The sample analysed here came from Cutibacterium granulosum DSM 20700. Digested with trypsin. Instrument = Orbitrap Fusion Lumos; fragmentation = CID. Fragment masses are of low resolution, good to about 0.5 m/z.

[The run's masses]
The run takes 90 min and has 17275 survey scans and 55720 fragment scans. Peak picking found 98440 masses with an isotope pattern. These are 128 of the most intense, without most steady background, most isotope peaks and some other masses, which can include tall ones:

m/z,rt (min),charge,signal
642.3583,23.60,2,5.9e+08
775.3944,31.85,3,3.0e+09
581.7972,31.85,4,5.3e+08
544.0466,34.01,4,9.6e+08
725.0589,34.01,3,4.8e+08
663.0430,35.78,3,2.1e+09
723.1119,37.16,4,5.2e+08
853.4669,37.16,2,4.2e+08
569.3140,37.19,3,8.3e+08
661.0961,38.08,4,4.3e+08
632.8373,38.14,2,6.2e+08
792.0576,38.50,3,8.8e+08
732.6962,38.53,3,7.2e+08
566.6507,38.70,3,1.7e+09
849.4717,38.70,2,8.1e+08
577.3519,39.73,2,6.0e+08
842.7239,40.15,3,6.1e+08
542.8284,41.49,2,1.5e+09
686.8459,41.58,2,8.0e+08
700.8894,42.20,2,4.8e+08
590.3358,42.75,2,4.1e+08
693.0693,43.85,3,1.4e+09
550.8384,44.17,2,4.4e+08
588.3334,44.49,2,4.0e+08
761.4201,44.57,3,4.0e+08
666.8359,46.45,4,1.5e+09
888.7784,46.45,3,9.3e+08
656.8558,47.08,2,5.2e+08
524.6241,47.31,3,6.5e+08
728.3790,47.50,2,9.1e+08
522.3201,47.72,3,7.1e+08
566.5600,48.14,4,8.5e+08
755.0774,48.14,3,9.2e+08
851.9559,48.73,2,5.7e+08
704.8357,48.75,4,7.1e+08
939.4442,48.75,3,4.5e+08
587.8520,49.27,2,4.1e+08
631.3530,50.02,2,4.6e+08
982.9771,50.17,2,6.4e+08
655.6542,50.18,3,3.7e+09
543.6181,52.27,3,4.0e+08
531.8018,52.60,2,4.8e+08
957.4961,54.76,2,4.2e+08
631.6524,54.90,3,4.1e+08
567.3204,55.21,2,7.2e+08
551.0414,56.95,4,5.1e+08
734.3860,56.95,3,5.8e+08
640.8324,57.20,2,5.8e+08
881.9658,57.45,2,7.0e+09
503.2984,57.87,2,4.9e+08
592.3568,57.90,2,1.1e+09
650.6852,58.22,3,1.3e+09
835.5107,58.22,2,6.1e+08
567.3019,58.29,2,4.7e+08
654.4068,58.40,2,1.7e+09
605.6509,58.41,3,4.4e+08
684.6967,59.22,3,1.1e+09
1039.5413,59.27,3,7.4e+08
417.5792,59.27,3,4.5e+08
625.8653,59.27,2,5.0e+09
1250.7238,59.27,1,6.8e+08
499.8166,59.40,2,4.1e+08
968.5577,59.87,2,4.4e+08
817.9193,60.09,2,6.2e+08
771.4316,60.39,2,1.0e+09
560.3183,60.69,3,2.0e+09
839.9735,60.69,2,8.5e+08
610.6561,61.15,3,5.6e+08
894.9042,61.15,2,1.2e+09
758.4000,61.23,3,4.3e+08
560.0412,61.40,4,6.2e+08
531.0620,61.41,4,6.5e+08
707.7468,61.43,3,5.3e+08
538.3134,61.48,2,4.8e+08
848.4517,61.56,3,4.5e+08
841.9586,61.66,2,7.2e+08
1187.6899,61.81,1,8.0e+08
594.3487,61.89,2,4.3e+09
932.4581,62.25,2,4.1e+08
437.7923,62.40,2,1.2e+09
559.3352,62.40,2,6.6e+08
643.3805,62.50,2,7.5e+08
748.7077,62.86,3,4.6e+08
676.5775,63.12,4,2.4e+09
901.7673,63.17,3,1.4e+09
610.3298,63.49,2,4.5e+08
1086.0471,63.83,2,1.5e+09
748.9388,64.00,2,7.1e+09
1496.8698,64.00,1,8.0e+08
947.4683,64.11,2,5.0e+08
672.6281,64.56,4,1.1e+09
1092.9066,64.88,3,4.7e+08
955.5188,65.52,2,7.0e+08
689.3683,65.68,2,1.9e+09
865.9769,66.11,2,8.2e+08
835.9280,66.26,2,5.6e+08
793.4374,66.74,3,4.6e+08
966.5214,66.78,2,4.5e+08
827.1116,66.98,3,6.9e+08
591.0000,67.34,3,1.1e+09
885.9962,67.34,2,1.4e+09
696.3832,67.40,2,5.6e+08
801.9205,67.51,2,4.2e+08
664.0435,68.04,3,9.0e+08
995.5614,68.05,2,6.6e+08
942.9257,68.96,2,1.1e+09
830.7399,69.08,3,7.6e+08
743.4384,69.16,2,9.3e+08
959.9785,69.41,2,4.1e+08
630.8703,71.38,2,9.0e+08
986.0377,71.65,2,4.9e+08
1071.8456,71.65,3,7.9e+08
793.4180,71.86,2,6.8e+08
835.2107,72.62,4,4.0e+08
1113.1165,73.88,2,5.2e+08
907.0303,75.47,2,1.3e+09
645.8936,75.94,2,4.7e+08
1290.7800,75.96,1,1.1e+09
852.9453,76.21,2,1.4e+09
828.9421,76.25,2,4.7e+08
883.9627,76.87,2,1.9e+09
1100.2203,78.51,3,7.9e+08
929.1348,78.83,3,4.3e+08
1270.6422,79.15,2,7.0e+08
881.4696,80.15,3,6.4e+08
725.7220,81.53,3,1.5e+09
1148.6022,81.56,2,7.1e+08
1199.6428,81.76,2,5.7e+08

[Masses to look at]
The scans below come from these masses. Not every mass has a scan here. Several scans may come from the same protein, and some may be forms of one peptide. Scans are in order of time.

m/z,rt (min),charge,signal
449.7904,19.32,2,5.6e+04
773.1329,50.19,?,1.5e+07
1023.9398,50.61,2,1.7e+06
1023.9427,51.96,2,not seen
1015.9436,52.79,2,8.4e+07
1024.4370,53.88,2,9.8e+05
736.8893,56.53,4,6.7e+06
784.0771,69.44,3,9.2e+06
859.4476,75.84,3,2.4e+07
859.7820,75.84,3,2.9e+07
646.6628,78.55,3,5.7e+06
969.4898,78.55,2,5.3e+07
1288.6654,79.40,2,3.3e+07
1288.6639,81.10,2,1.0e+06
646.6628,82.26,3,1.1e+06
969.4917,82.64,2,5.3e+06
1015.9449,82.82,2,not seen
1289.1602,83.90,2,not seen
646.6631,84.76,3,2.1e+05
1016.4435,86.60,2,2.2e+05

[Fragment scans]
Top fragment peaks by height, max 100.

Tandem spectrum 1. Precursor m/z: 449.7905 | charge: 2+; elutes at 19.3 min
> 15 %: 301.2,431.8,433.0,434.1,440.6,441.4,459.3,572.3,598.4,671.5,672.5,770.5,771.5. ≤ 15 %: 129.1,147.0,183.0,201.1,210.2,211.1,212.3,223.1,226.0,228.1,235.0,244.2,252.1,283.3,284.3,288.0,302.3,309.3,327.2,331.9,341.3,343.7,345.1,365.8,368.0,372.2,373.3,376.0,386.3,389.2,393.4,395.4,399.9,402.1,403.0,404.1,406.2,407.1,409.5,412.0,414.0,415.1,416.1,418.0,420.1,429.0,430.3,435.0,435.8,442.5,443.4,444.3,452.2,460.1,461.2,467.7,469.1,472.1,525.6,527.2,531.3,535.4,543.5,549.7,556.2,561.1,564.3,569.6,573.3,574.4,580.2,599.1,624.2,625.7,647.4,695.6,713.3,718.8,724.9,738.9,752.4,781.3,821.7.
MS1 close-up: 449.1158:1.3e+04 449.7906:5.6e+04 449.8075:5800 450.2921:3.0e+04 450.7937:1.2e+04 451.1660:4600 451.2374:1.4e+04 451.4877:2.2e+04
Assigned peaks: 301.2 -> y3, 372.2 -> y4, 459.3 -> y5, 572.3 -> y6, 671.5 -> y7, 770.5 -> y8, 228.1 -> b2, 327.2 -> b3, 527.2 -> b5, 598.4 -> b6, 129.1 -> y1-H2O, 210.2 -> b2-H2O, 211.1 -> b2-NH3, 440.6 -> precursor-H2O^2, 460.1 -> y5 isotope, 573.3 -> y6 isotope, 672.5 -> y7 isotope, 771.5 -> y8 isotope
Candidate sequences:
1) KVVISAPGK - 99%
Source protein: Glyceraldehyde-3-phosphate dehydrogenase (H641_06730, U1EWK7)

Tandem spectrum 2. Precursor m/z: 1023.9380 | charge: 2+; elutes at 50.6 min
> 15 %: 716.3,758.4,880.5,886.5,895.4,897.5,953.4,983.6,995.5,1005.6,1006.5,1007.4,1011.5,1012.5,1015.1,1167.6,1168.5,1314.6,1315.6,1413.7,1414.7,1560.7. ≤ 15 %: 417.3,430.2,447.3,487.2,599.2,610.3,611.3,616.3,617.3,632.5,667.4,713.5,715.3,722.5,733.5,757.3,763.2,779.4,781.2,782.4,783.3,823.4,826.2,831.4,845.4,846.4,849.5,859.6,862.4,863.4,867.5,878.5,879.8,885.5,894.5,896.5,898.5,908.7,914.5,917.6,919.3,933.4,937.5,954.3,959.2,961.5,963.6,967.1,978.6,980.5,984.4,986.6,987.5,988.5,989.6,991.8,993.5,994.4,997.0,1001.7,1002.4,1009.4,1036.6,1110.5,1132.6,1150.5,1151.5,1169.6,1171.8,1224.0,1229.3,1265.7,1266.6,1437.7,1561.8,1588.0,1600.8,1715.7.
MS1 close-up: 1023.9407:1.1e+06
Assigned peaks: 447.3 -> y4, 610.3 -> y5, 782.4 -> y7, 897.5 -> y8, 1011.5 -> y9, 1110.5 -> y10, 1167.6 -> y11, 1314.6 -> y12, 1413.7 -> y13, 1560.7 -> y14, 831.4 -> y15^2, 917.6 -> y17^2, 967.1 -> y18^2, 487.2 -> b5, 733.5 -> b7, 880.5 -> b8, 937.5 -> b9, 1036.6 -> b10, 1265.7 -> b12, 1437.7 -> b14, 1600.8 -> b15, 1715.7 -> b16, 430.2 -> y4-NH3, 993.5 -> y9-H2O, 616.3 -> b6-H2O, 715.3 -> b7-H2O, 862.4 -> b8-H2O, 863.4 -> b8-NH3, 1132.6 -> b11-H2O, 1150.5 -> b11 or y11-NH3, 1015.1 -> precursor-H2O^2, 783.3 -> y7 isotope, 898.5 -> y8 isotope, 1012.5 -> y9 isotope, 1168.5 -> y11 isotope, 1315.6 -> y12 isotope, 1414.7 -> y13 isotope, 1561.8 -> y14 isotope
Candidate sequences:
1) NVDGTFVM(+15.99)GVNDGDYDNAK - 99%
Source protein: Glyceraldehyde-3-phosphate dehydrogenase (H641_06730, U1EWK7)

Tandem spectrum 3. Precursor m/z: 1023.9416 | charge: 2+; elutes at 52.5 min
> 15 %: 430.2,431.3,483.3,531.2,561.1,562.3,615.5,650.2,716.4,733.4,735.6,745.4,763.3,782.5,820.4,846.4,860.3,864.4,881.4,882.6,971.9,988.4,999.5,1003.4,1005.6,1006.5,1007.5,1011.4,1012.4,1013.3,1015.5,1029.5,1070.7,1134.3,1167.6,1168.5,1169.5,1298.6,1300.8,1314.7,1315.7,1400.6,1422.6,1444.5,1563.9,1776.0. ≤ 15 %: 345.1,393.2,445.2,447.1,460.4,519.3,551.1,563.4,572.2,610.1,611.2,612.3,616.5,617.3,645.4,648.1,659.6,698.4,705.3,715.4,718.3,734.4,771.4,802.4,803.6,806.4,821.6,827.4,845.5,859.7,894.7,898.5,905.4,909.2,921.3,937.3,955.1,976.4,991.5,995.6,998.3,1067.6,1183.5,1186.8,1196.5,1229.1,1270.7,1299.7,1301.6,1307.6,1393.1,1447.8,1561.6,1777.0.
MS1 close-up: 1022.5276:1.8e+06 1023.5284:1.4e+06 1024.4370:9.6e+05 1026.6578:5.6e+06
Same precursor as scan 2, but 2 min later. The peaks in common include scan 2's b7, b9, y7, y9, y11 and y12.
Assigned peaks: 782.5 -> y7, 1011.4 -> y9, 1167.6 -> y11, 1314.7 -> y12, 733.4 -> b7, 937.3 -> b9, 715.4 -> b7-H2O, 716.4 -> b7-NH3, 734.4 -> b7 isotope, 1012.4 -> y9 isotope, 1315.7 -> y12 isotope
Candidate sequences:
1) NVDGTFVM(+15.99)GVNDGDYDNAK - 90%
Source protein: Glyceraldehyde-3-phosphate dehydrogenase (H641_06730, U1EWK7)

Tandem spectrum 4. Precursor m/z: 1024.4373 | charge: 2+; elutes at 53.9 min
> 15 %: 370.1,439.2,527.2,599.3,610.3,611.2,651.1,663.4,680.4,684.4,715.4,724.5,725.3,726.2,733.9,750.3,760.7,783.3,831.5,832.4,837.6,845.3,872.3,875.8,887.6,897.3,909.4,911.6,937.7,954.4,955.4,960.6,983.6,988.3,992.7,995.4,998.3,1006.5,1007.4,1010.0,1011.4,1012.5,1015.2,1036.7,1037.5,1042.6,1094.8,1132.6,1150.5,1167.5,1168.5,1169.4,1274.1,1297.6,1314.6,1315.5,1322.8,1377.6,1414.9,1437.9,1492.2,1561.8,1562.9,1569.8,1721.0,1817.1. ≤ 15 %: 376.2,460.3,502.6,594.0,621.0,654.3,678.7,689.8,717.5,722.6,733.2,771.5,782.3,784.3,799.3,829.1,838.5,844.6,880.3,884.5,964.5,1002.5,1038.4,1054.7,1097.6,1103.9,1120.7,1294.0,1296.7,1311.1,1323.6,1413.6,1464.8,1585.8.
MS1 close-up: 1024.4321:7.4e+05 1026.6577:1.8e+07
Relative to scan 2, this peptide measures about 1.00 Da heavier. Recurring here: scan 2's b7, b10, y5, y7 and y8.
Assigned peaks: 610.3 -> y5, 725.3 -> y6, 782.3 -> y7, 897.3 -> y8, 1012.5 -> y9, 1168.5 -> y11, 1315.5 -> y12, 1414.9 -> y13, 1561.8 -> y14, 733.2 -> b7, 1036.7 -> b10, 995.4 -> y9-NH3, 1150.5 -> y11-H2O, 715.4 -> b7-H2O, 880.3 -> b8 or y8-NH3, 1015.2 -> precursor-H2O^2, 726.2 -> y6 isotope, 1169.4 -> y11 isotope, 1562.9 -> y14 isotope
Candidate sequences:
1) NVDGTFVM(+15.99)GVN(+0.98)DGDYDNAK - 85%
Source protein: Glyceraldehyde-3-phosphate dehydrogenase (H641_06730, U1EWK7)

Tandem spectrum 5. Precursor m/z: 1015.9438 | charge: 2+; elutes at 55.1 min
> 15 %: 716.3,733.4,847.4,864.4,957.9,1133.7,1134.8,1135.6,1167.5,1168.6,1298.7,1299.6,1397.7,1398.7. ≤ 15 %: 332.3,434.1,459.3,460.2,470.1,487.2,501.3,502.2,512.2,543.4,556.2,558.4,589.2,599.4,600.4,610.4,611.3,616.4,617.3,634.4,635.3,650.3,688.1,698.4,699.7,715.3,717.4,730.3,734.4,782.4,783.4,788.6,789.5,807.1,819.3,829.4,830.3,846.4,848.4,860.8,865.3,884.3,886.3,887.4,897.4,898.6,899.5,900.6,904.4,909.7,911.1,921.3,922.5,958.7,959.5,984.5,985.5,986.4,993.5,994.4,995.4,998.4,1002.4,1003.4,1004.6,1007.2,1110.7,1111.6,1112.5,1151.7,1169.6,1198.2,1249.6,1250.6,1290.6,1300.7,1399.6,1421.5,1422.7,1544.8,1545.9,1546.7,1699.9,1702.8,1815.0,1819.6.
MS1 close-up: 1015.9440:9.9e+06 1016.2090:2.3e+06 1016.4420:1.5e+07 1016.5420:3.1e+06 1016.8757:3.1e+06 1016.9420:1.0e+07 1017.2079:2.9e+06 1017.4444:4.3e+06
Compared with scan 2, this peptide measures about 15.99 Da lighter. Shared peaks include scan 2's b5, b7, y5, y7, y8, y10 and y11. Shifted by that mass: scan 2's b8 to 864.4, b12 to 1249.6, b14 to 1421.5, y12 to 1298.7, y13 to 1397.7.
Assigned peaks: 332.3 -> y3, 610.4 -> y5, 782.4 -> y7, 897.4 -> y8, 1110.7 -> y10, 1167.5 -> y11, 1298.7 -> y12, 1397.7 -> y13, 1544.8 -> y14, 1702.8 -> y16, 487.2 -> b5, 634.4 -> b6, 733.4 -> b7, 864.4 -> b8, 1249.6 -> b12, 1421.5 -> b14, 993.5 -> y9-H2O, 994.4 -> y9-NH3, 616.4 -> b6-H2O, 617.3 -> b6-NH3, 715.3 -> b7-H2O, 716.3 -> b7-NH3, 846.4 -> b8-H2O, 847.4 -> b8-NH3, 904.4 -> b9-NH3, 459.3 -> a5, 635.3 -> b6 isotope, 717.4 -> b7-NH3 isotope, 734.4 -> b7 isotope, 848.4 -> b8-NH3 isotope, 865.3 -> b8 isotope, 898.6 -> y8 isotope, 1250.6 -> b12 isotope, 1422.7 -> b14 isotope
Candidate sequences:
1) NVDGTFVMGVNDGDYDNAK - 99%
Source protein: Glyceraldehyde-3-phosphate dehydrogenase (H641_06730, U1EWK7)

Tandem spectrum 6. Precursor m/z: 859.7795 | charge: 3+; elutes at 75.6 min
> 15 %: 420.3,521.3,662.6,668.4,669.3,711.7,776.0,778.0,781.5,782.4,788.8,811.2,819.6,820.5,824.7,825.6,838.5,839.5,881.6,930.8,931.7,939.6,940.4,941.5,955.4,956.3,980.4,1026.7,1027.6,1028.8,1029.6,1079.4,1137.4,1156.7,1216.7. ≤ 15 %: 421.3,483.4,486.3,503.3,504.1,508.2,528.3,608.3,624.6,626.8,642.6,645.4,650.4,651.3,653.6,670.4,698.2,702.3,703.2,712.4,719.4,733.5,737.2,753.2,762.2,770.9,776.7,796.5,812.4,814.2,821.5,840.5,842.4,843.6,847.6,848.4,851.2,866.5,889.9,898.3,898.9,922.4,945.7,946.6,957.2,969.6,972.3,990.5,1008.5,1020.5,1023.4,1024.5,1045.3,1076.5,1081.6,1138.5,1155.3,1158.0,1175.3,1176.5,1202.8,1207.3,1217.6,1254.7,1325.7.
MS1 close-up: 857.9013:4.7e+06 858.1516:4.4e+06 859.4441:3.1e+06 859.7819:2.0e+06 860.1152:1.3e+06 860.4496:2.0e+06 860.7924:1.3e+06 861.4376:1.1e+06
Assigned peaks: 420.3 -> y4, 521.3 -> y5, 668.4 -> y6, 781.5 -> y7, 838.5 -> y8, 939.6 -> y9, 1026.7 -> y10, 1254.7 -> y12, 1325.7 -> y13, 969.6 -> y19^2, 1175.3 -> y22^2, 626.8 -> b11^2, 662.6 -> b12^2, 898.9 -> b17^2, 955.4 -> b18^2, 1137.4 -> b21^2, 503.3 -> y5-H2O, 651.3 -> y6-NH3, 922.4 -> y9-NH3, 1008.5 -> y10-H2O, 1207.3 -> b23-H2O^2, 1024.5 -> b9 or y20-H2O^2, 669.3 -> y6 isotope, 839.5 -> y8 isotope, 940.4 -> y9 isotope, 1027.6 -> y10 isotope
Candidate sequences:
1) N(+0.98)LPWKDLGVDIAVESTGLFTDGTK - 85%
Source protein: Glyceraldehyde-3-phosphate dehydrogenase (H641_06730, U1EWK7)

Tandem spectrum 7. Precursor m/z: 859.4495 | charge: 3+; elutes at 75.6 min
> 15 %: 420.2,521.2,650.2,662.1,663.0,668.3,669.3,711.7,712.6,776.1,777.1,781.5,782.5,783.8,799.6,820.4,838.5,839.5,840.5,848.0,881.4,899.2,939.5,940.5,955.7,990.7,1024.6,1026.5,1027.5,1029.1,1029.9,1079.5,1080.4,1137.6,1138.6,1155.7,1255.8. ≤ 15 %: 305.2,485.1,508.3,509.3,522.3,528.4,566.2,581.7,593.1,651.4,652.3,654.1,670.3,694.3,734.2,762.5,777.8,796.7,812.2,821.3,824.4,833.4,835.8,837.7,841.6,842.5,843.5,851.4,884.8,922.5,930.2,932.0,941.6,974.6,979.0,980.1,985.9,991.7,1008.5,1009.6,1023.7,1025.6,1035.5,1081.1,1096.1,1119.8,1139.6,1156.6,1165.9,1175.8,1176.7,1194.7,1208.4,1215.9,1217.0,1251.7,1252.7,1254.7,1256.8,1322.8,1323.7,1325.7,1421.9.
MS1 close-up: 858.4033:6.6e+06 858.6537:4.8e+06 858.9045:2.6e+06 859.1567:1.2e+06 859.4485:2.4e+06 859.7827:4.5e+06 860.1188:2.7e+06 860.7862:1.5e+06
Against scan 6, the neutral mass is about 0.99 Da lighter. Shared peaks include scan 6's y5, y6, y7, y8, y9, y10, y12 and y13.
Assigned peaks: 305.2 -> y3, 420.2 -> y4, 521.2 -> y5, 668.3 -> y6, 781.5 -> y7, 838.5 -> y8, 939.5 -> y9, 1026.5 -> y10, 1155.7 -> y11, 1254.7 -> y12, 1325.7 -> y13, 1023.7 -> b9, 1138.6 -> b10, 1251.7 -> b11, 1322.8 -> b12, 662.1 -> b12^2, 1421.9 -> b13, 776.1 -> b14^2, 1215.9 -> b23^2, 820.4 -> y8-H2O, 922.5 -> y9-NH3, 1008.5 -> y10-H2O, 1137.6 -> y11-H2O, 522.3 -> y5 isotope, 821.3 -> y8-H2O isotope, 940.5 -> y9 isotope, 1027.5 -> y10 isotope, 1139.6 -> b10 isotope, 1156.6 -> y11 isotope, 1252.7 -> b11 isotope, 1323.7 -> b12 isotope
Candidate sequences:
1) NLPWKDLGVDIAVESTGLFTDGTK - 99%
Source protein: Glyceraldehyde-3-phosphate dehydrogenase (H641_06730, U1EWK7)

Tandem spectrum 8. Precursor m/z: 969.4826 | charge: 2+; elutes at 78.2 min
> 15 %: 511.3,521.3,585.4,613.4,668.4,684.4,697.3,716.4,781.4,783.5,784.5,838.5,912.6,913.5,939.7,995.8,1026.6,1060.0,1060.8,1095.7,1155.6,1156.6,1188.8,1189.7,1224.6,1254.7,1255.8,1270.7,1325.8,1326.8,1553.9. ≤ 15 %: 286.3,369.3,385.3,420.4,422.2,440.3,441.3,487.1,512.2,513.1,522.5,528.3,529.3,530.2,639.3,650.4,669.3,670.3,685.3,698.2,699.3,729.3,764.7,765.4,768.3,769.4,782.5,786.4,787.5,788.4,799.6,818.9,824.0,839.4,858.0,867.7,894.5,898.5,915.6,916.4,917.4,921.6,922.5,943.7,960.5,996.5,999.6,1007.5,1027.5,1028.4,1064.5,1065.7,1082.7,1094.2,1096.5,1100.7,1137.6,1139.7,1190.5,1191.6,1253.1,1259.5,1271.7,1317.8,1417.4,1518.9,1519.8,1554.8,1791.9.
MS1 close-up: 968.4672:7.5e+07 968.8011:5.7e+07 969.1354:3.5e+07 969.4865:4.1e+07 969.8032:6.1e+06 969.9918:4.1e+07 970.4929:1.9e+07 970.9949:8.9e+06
Relative to scan 7, the neutral mass is about 638.38 Da lighter. The peaks in common include that scan's y6, y7, y8, y9, y10, y11, y12 and y13. Moved by the same mass: scan 7's b9 to 385.3 (b4 here), b11 to 613.4 (b6 here), b12 to 684.4 (b7 here), b13 to 783.5 (b8 here).
Assigned peaks: 420.4 -> y4, 521.3 -> y5, 668.4 -> y6, 781.4 -> y7, 838.5 -> y8, 939.7 -> y9, 1026.6 -> y10, 1155.6 -> y11, 1254.7 -> y12, 1325.8 -> y13, 1553.9 -> y15, 286.3 -> b3, 385.3 -> b4, 613.4 -> b6, 684.4 -> b7, 783.5 -> b8, 912.6 -> b9, 999.6 -> b10, 1100.7 -> b11, 1270.7 -> b13, 1518.9 -> b15, 1791.9 -> b18, 650.4 -> y6-H2O, 921.6 -> y9-H2O, 1137.6 -> y11-H2O, 894.5 -> b9-H2O, 1082.7 -> b11-H2O, 1139.7 -> b12-H2O, 585.4 -> a6, 960.5 -> precursor-H2O^2, 522.5 -> y5 isotope, 669.3 -> y6 isotope, 685.3 -> b7 isotope, 782.5 -> y7 isotope, 784.5 -> b8 isotope, 839.4 -> y8 isotope, 913.5 -> b9 isotope, 1027.5 -> y10 isotope, 1156.6 -> y11 isotope, 1255.8 -> y12 isotope, 1271.7 -> b13 isotope, 1326.8 -> y13 isotope, 1519.8 -> b15 isotope, 1554.8 -> y15 isotope
Candidate sequences:
1) DLGVDIAVESTGLFTDGTK - 90%
Source protein: Glyceraldehyde-3-phosphate dehydrogenase (H641_06730, U1EWK7)

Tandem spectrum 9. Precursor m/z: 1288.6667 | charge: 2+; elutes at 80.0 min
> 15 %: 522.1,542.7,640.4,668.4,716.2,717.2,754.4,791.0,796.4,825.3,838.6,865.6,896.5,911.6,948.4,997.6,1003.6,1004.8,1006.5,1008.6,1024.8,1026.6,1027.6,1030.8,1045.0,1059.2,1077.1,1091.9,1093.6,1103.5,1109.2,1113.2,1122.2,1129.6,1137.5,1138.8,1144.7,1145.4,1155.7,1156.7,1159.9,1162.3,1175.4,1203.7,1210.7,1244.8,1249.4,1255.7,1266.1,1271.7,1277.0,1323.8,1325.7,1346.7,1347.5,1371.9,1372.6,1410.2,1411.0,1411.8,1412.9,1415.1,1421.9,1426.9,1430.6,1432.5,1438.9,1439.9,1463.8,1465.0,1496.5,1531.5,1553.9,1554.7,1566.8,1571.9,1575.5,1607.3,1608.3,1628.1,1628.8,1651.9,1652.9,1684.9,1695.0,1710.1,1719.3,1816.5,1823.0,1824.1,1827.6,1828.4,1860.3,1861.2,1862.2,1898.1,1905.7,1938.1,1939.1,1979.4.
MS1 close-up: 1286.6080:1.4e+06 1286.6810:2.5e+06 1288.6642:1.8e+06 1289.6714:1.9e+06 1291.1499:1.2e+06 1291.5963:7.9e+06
Same neutral mass as scan 7, in a different charge state, but 4 min later. Recurring here: scan 7's b10, b13, y6, y8, y10, y11 and y13.
Assigned peaks: 668.4 -> y6, 838.6 -> y8, 1026.6 -> y10, 1155.7 -> y11, 1325.7 -> y13, 1438.9 -> y14, 1553.9 -> y15, 1710.1 -> y17, 1823.0 -> y18, 1938.1 -> y19, 1175.4 -> y22^2, 754.4 -> b6, 1138.8 -> b10, 1421.9 -> b13, 1006.5 -> b9-NH3, 896.5 -> a8, 1156.7 -> y11 isotope, 1439.9 -> y14 isotope, 1554.7 -> y15 isotope, 1824.1 -> y18 isotope
Candidate sequences:
1) NLPWKDLGVDIAVESTGLFTDGTK - 99%
Source protein: Glyceraldehyde-3-phosphate dehydrogenase (H641_06730, U1EWK7)

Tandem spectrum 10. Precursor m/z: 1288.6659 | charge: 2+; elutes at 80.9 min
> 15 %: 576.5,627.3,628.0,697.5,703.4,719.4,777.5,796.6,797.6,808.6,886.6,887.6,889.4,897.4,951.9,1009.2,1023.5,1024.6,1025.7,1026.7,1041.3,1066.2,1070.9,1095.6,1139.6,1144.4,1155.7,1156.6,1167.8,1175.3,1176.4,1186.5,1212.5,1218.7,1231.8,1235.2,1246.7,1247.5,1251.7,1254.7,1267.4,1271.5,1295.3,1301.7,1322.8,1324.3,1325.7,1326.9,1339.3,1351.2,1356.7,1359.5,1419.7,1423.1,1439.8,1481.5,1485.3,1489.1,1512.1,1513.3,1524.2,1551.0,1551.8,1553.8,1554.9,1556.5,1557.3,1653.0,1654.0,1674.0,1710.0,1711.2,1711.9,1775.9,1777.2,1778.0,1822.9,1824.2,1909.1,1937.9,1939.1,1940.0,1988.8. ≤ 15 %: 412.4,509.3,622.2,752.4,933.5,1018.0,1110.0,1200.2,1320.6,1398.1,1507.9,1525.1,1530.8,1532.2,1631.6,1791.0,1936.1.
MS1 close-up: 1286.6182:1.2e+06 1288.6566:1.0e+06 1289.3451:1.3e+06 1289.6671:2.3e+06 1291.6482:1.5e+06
The same precursor as scan 9. The peaks in common include that scan's y10, y11, y13, y15, y17, y18, y19 and y22^2.
Assigned peaks: 1026.7 -> y10, 1155.7 -> y11, 1254.7 -> y12, 628.0 -> y12^2, 1325.7 -> y13, 1553.8 -> y15, 777.5 -> y15^2, 1653.0 -> y16, 1710.0 -> y17, 1822.9 -> y18, 1937.9 -> y19, 1175.3 -> y22^2, 1231.8 -> y23^2, 1023.5 -> b9, 1251.7 -> b11, 1322.8 -> b12, 1551.0 -> b14, 1909.1 -> b18, 1778.0 -> b17-H2O, 1554.9 -> y15 isotope, 1654.0 -> y16 isotope, 1711.2 -> y17 isotope
Candidate sequences:
1) NLPWKDLGVDIAVESTGLFTDGTK - 99%
Source protein: Glyceraldehyde-3-phosphate dehydrogenase (H641_06730, U1EWK7)

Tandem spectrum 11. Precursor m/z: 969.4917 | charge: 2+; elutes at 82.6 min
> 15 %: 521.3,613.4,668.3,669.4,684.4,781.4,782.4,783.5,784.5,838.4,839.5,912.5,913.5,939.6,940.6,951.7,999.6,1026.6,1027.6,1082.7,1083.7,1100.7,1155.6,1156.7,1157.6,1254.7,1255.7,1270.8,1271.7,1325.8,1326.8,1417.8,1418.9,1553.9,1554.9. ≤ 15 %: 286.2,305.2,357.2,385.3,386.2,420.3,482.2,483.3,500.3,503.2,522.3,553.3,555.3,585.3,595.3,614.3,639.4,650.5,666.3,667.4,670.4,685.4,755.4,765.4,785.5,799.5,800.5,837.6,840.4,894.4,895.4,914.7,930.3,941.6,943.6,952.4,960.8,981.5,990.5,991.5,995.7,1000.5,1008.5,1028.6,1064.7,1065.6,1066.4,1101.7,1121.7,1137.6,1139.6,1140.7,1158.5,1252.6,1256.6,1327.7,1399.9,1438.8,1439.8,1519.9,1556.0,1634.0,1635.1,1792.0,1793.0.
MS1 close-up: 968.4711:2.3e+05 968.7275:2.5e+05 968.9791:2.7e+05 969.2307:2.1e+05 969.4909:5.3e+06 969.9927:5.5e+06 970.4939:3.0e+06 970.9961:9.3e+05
Same precursor as scan 8, but 4 min later. Recurring here: scan 8's y7, y8, y9, y10, y11, y12, y13 and y15.
Assigned peaks: 305.2 -> y3, 420.3 -> y4, 521.3 -> y5, 668.3 -> y6, 781.4 -> y7, 838.4 -> y8, 939.6 -> y9, 1026.6 -> y10, 1155.6 -> y11, 1254.7 -> y12, 1325.8 -> y13, 1438.8 -> y14, 1553.9 -> y15, 286.2 -> b3, 385.3 -> b4, 500.3 -> b5, 613.4 -> b6, 684.4 -> b7, 783.5 -> b8, 912.5 -> b9, 999.6 -> b10, 1100.7 -> b11, 1157.6 -> b12, 1270.8 -> b13, 1417.8 -> b14, 1634.0 -> b16, 1792.0 -> b18, 503.2 -> y5-H2O, 650.5 -> y6-H2O, 1008.5 -> y10-H2O, 1137.6 -> y11-H2O, 482.2 -> b5-H2O, 595.3 -> b6-H2O, 666.3 -> b7-H2O, 765.4 -> b8-H2O, 894.4 -> b9-H2O, 981.5 -> b10-H2O, 1082.7 -> b11-H2O, 1139.6 -> b12-H2O, 1252.6 -> b13-H2O, 1399.9 -> b14-H2O, 357.2 -> a4, 585.3 -> a6, 960.8 -> precursor-H2O^2, 522.3 -> y5 isotope, 614.3 -> b6 isotope, 669.4 -> y6 isotope, 685.4 -> b7 isotope, 782.4 -> y7 isotope, 784.5 -> b8 isotope, 839.5 -> y8 isotope, 913.5 -> b9 isotope, 940.6 -> y9 isotope, 1000.5 -> b10 isotope, 1027.6 -> y10 isotope, 1083.7 -> b11-H2O isotope, 1101.7 -> b11 isotope, 1156.7 -> y11 isotope, 1158.5 -> b12 isotope, 1255.7 -> y12 isotope, 1271.7 -> b13 isotope, 1326.8 -> y13 isotope, 1439.8 -> y14 isotope, 1554.9 -> y15 isotope, 1635.1 -> b16 isotope, 1793.0 -> b18 isotope
Candidate sequences:
1) DLGVDIAVESTGLFTDGTK - 99%
Source protein: Glyceraldehyde-3-phosphate dehydrogenase (H641_06730, U1EWK7)

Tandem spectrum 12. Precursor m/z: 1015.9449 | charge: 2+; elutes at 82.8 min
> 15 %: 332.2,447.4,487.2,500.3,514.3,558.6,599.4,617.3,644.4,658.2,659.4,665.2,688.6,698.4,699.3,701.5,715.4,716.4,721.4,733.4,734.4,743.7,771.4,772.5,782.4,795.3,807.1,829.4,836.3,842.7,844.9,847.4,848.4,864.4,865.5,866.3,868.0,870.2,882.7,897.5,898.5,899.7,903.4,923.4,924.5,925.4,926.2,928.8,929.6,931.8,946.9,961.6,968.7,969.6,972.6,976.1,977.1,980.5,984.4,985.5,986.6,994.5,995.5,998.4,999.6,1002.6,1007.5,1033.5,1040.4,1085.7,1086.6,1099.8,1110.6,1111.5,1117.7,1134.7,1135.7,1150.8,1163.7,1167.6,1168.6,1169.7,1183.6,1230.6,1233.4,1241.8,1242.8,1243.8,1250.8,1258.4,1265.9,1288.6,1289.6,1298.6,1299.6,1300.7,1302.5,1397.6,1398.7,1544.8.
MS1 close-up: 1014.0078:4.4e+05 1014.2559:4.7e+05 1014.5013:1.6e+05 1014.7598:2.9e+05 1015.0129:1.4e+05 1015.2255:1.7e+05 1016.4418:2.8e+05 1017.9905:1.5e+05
The same precursor as scan 5, but 28 min later. The peaks in common include that scan's y3, y7, y8, y10, y11, y12, y13 and y14.
Assigned peaks: 332.2 -> y3, 447.4 -> y4, 782.4 -> y7, 897.5 -> y8, 1110.6 -> y10, 1167.6 -> y11, 1298.6 -> y12, 1397.6 -> y13, 1544.8 -> y14, 487.2 -> b5, 733.4 -> b7, 864.4 -> b8, 1134.7 -> b11, 617.3 -> b6-NH3, 715.4 -> b7-H2O, 847.4 -> b8-NH3, 903.4 -> b9-H2O, 1002.6 -> b10-H2O, 1288.6 -> b13-H2O, 848.4 -> b8-NH3 isotope, 865.5 -> b8 isotope, 898.5 -> y8 isotope, 1135.7 -> b11 isotope, 1168.6 -> y11 isotope, 1299.6 -> y12 isotope, 1398.7 -> y13 isotope
Candidate sequences:
1) NVDGTFVMGVNDGDYDNAK - 99%
Source protein: Glyceraldehyde-3-phosphate dehydrogenase (H641_06730, U1EWK7)

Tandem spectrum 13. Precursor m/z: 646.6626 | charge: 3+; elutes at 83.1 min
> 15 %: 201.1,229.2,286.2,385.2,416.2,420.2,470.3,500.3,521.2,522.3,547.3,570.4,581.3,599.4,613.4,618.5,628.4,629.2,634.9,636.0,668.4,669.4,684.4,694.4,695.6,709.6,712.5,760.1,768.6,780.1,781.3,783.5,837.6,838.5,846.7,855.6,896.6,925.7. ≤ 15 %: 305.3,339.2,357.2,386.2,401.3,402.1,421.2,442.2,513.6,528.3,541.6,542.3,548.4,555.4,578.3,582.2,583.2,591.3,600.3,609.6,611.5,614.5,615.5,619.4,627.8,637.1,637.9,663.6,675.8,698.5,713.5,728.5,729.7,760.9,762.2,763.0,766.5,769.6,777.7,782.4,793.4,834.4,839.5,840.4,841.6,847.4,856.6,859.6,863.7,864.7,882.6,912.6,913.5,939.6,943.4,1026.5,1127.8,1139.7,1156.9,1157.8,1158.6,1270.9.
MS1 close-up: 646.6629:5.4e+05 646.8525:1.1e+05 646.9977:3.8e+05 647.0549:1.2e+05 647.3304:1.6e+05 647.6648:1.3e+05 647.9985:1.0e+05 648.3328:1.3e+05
Same neutral mass as scan 11, in a different charge state and at about the same time. Recurring here: scan 11's y3, y4, y5, y6, y7, y8, y9 and y10.
Assigned peaks: 305.3 -> y3, 420.2 -> y4, 521.2 -> y5, 668.4 -> y6, 781.3 -> y7, 838.5 -> y8, 939.6 -> y9, 470.3 -> y9^2, 1026.5 -> y10, 578.3 -> y11^2, 627.8 -> y12^2, 663.6 -> y13^2, 777.7 -> y15^2, 855.6 -> y17^2, 229.2 -> b2, 286.2 -> b3, 385.2 -> b4, 500.3 -> b5, 613.4 -> b6, 684.4 -> b7, 783.5 -> b8, 709.6 -> b14^2, 760.1 -> b15^2, 896.6 -> b18^2, 570.4 -> b12-H2O^2, 201.1 -> a2, 421.2 -> y4 isotope, 522.3 -> y5 isotope, 614.5 -> b6 isotope, 669.4 -> y6 isotope, 782.4 -> y7 isotope, 839.5 -> y8 isotope
Candidate sequences:
1) DLGVDIAVESTGLFTDGTK - 99%
Source protein: Glyceraldehyde-3-phosphate dehydrogenase (H641_06730, U1EWK7)

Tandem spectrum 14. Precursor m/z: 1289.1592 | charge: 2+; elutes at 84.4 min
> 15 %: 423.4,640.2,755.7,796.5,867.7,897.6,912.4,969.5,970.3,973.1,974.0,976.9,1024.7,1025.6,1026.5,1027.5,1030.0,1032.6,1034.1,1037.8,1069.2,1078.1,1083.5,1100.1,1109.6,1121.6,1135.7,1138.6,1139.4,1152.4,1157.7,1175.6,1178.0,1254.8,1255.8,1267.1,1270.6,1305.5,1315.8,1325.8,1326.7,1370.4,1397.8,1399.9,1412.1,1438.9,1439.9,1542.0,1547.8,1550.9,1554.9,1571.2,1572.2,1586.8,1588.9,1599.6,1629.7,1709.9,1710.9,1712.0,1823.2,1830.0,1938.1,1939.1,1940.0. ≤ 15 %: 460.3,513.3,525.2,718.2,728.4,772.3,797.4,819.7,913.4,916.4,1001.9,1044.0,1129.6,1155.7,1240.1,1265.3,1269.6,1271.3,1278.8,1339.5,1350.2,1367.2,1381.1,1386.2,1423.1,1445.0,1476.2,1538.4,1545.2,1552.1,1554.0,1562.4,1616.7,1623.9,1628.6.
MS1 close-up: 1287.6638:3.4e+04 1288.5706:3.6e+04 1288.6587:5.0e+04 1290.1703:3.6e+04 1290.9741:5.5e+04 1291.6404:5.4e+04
Assigned peaks: 1026.5 -> y10, 1155.7 -> y11, 1254.8 -> y12, 1325.8 -> y13, 1438.9 -> y14, 1554.0 -> y15, 1709.9 -> y17, 1823.2 -> y18, 1938.1 -> y19, 969.5 -> y19^2, 1175.6 -> y22^2, 1024.7 -> b9, 1138.6 -> y11-NH3, 1121.6 -> b10-H2O, 897.6 -> a8, 1025.6 -> b9 isotope, 1027.5 -> y10 isotope, 1326.7 -> y13 isotope, 1439.9 -> y14 isotope, 1710.9 -> y17 isotope, 1939.1 -> y19 isotope
Candidate sequences:
1) N(+0.98)LPWKDLGVDIAVESTGLFTDGTK - 50%
Source protein: Glyceraldehyde-3-phosphate dehydrogenase (H641_06730, U1EWK7), if the peptide is right

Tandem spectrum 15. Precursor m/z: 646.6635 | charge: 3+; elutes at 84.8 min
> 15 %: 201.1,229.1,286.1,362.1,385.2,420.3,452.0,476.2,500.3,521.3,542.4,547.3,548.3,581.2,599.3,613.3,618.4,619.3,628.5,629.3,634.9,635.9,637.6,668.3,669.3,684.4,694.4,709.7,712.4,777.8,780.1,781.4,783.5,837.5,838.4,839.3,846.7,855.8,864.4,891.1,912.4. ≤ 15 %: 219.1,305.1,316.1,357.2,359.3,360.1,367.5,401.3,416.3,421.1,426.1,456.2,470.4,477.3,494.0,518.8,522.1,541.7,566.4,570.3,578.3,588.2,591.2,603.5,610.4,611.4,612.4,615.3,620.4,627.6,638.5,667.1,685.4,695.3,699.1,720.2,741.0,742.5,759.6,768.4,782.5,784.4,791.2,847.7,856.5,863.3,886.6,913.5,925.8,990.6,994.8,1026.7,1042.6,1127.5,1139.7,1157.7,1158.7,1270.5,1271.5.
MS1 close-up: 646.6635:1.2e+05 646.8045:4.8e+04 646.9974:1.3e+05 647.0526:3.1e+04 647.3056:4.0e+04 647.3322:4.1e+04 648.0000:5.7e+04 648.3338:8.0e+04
Same neutral mass as scan 11, in a different charge state, but 2 min later. Recurring here: that scan's b9, b12, y3, y4, y5, y6, y7 and y8.
Assigned peaks: 305.1 -> y3, 420.3 -> y4, 521.3 -> y5, 668.3 -> y6, 781.4 -> y7, 838.4 -> y8, 470.4 -> y9^2, 578.3 -> y11^2, 720.2 -> y14^2, 855.8 -> y17^2, 229.1 -> b2, 286.1 -> b3, 385.2 -> b4, 613.3 -> b6, 684.4 -> b7, 783.5 -> b8, 912.4 -> b9, 1157.7 -> b12, 201.1 -> a2, 357.2 -> a4, 500.3 -> b10^2 or b5, 421.1 -> y4 isotope, 522.1 -> y5 isotope, 669.3 -> y6 isotope, 685.4 -> b7 isotope, 782.5 -> y7 isotope, 784.4 -> b8 isotope, 839.3 -> y8 isotope, 913.5 -> b9 isotope
Candidate sequences:
1) DLGVDIAVESTGLFTDGTK - 99%
Source protein: Glyceraldehyde-3-phosphate dehydrogenase (H641_06730, U1EWK7)

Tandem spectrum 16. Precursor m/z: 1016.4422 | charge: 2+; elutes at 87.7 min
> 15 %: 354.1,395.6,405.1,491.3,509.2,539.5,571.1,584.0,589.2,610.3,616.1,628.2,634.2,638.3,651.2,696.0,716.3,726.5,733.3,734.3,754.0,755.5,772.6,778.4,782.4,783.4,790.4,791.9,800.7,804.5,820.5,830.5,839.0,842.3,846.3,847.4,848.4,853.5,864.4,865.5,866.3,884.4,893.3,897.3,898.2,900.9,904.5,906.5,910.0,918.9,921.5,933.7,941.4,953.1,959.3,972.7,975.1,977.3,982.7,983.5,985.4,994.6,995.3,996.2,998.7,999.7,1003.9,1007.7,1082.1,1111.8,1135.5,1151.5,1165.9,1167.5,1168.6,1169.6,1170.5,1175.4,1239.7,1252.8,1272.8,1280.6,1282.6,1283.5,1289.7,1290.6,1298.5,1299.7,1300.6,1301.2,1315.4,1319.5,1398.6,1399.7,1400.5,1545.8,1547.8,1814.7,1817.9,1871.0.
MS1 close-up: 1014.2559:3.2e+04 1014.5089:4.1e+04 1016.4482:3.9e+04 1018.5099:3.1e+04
Relative to scan 12, this peptide measures about 0.99 Da heavier. The peaks in common include scan 12's b7, b8, y7 and y8.
Assigned peaks: 610.3 -> y5, 782.4 -> y7, 897.3 -> y8, 1168.6 -> y11, 1299.7 -> y12, 1398.6 -> y13, 1545.8 -> y14, 910.0 -> y17^2, 634.2 -> b6, 733.3 -> b7, 864.4 -> b8, 921.5 -> b9, 1135.5 -> b11, 1814.7 -> b17, 1282.6 -> y12-NH3, 904.5 -> b9-NH3, 1289.7 -> b13-H2O, 1007.7 -> precursor-H2O^2, 1169.6 -> y11 isotope, 1300.6 -> y12 isotope
Candidate sequences:
1) NVDGTFVMGVN(+0.98)DGDYDNAK - 65%
2) NVDGTFVMGVNDGDYDN(+0.98)AK - 20%
Same sequence; the site is what is uncertain.
Source protein: Glyceraldehyde-3-phosphate dehydrogenase (H641_06730, U1EWK7)

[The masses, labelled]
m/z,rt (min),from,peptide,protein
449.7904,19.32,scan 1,KVVISAPGK,Glyceraldehyde-3-phosphate dehydrogenase (U1EWK7)
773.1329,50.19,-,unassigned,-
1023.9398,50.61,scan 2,NVDGTFVM(+15.99)GVNDGDYDNAK,Glyceraldehyde-3-phosphate dehydrogenase (U1EWK7)
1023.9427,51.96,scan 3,NVDGTFVM(+15.99)GVNDGDYDNAK,Glyceraldehyde-3-phosphate dehydrogenase (U1EWK7)
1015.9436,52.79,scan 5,NVDGTFVMGVNDGDYDNAK,Glyceraldehyde-3-phosphate dehydrogenase (U1EWK7)
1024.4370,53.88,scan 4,NVDGTFVM(+15.99)GVN(+0.98)DGDYDNAK,Glyceraldehyde-3-phosphate dehydrogenase (U1EWK7)
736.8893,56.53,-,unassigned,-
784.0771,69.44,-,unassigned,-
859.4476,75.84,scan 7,NLPWKDLGVDIAVESTGLFTDGTK,Glyceraldehyde-3-phosphate dehydrogenase (U1EWK7)
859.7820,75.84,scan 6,N(+0.98)LPWKDLGVDIAVESTGLFTDGTK,Glyceraldehyde-3-phosphate dehydrogenase (U1EWK7)
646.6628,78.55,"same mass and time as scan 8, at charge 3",DLGVDIAVESTGLFTDGTK,Glyceraldehyde-3-phosphate dehydrogenase (U1EWK7)
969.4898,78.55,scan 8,DLGVDIAVESTGLFTDGTK,Glyceraldehyde-3-phosphate dehydrogenase (U1EWK7)
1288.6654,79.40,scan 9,NLPWKDLGVDIAVESTGLFTDGTK,Glyceraldehyde-3-phosphate dehydrogenase (U1EWK7)
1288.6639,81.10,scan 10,NLPWKDLGVDIAVESTGLFTDGTK,Glyceraldehyde-3-phosphate dehydrogenase (U1EWK7)
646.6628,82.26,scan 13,DLGVDIAVESTGLFTDGTK,Glyceraldehyde-3-phosphate dehydrogenase (U1EWK7)
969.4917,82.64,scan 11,DLGVDIAVESTGLFTDGTK,Glyceraldehyde-3-phosphate dehydrogenase (U1EWK7)
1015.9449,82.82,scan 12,NVDGTFVMGVNDGDYDNAK,Glyceraldehyde-3-phosphate dehydrogenase (U1EWK7)
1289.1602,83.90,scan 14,N(+0.98)LPWKDLGVDIAVESTGLFTDGTK (only a guess),"Glyceraldehyde-3-phosphate dehydrogenase (U1EWK7), if the peptide is right"
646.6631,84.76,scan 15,DLGVDIAVESTGLFTDGTK,Glyceraldehyde-3-phosphate dehydrogenase (U1EWK7)
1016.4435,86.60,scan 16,NVDGTFVMGVN(+0.98)DGDYDNAK (site uncertain),Glyceraldehyde-3-phosphate dehydrogenase (U1EWK7)

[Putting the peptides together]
- Scans 1, 2, 3, 4, 5, 6, 7, 8, 9, 10, 11, 12, 13, 15 and 16: 4 peptides of Glyceraldehyde-3-phosphate dehydrogenase (H641_06730, U1EWK7). These scans cover residues 83-106 and 117-144 of its 335 residues. Scan 14 may belong here too.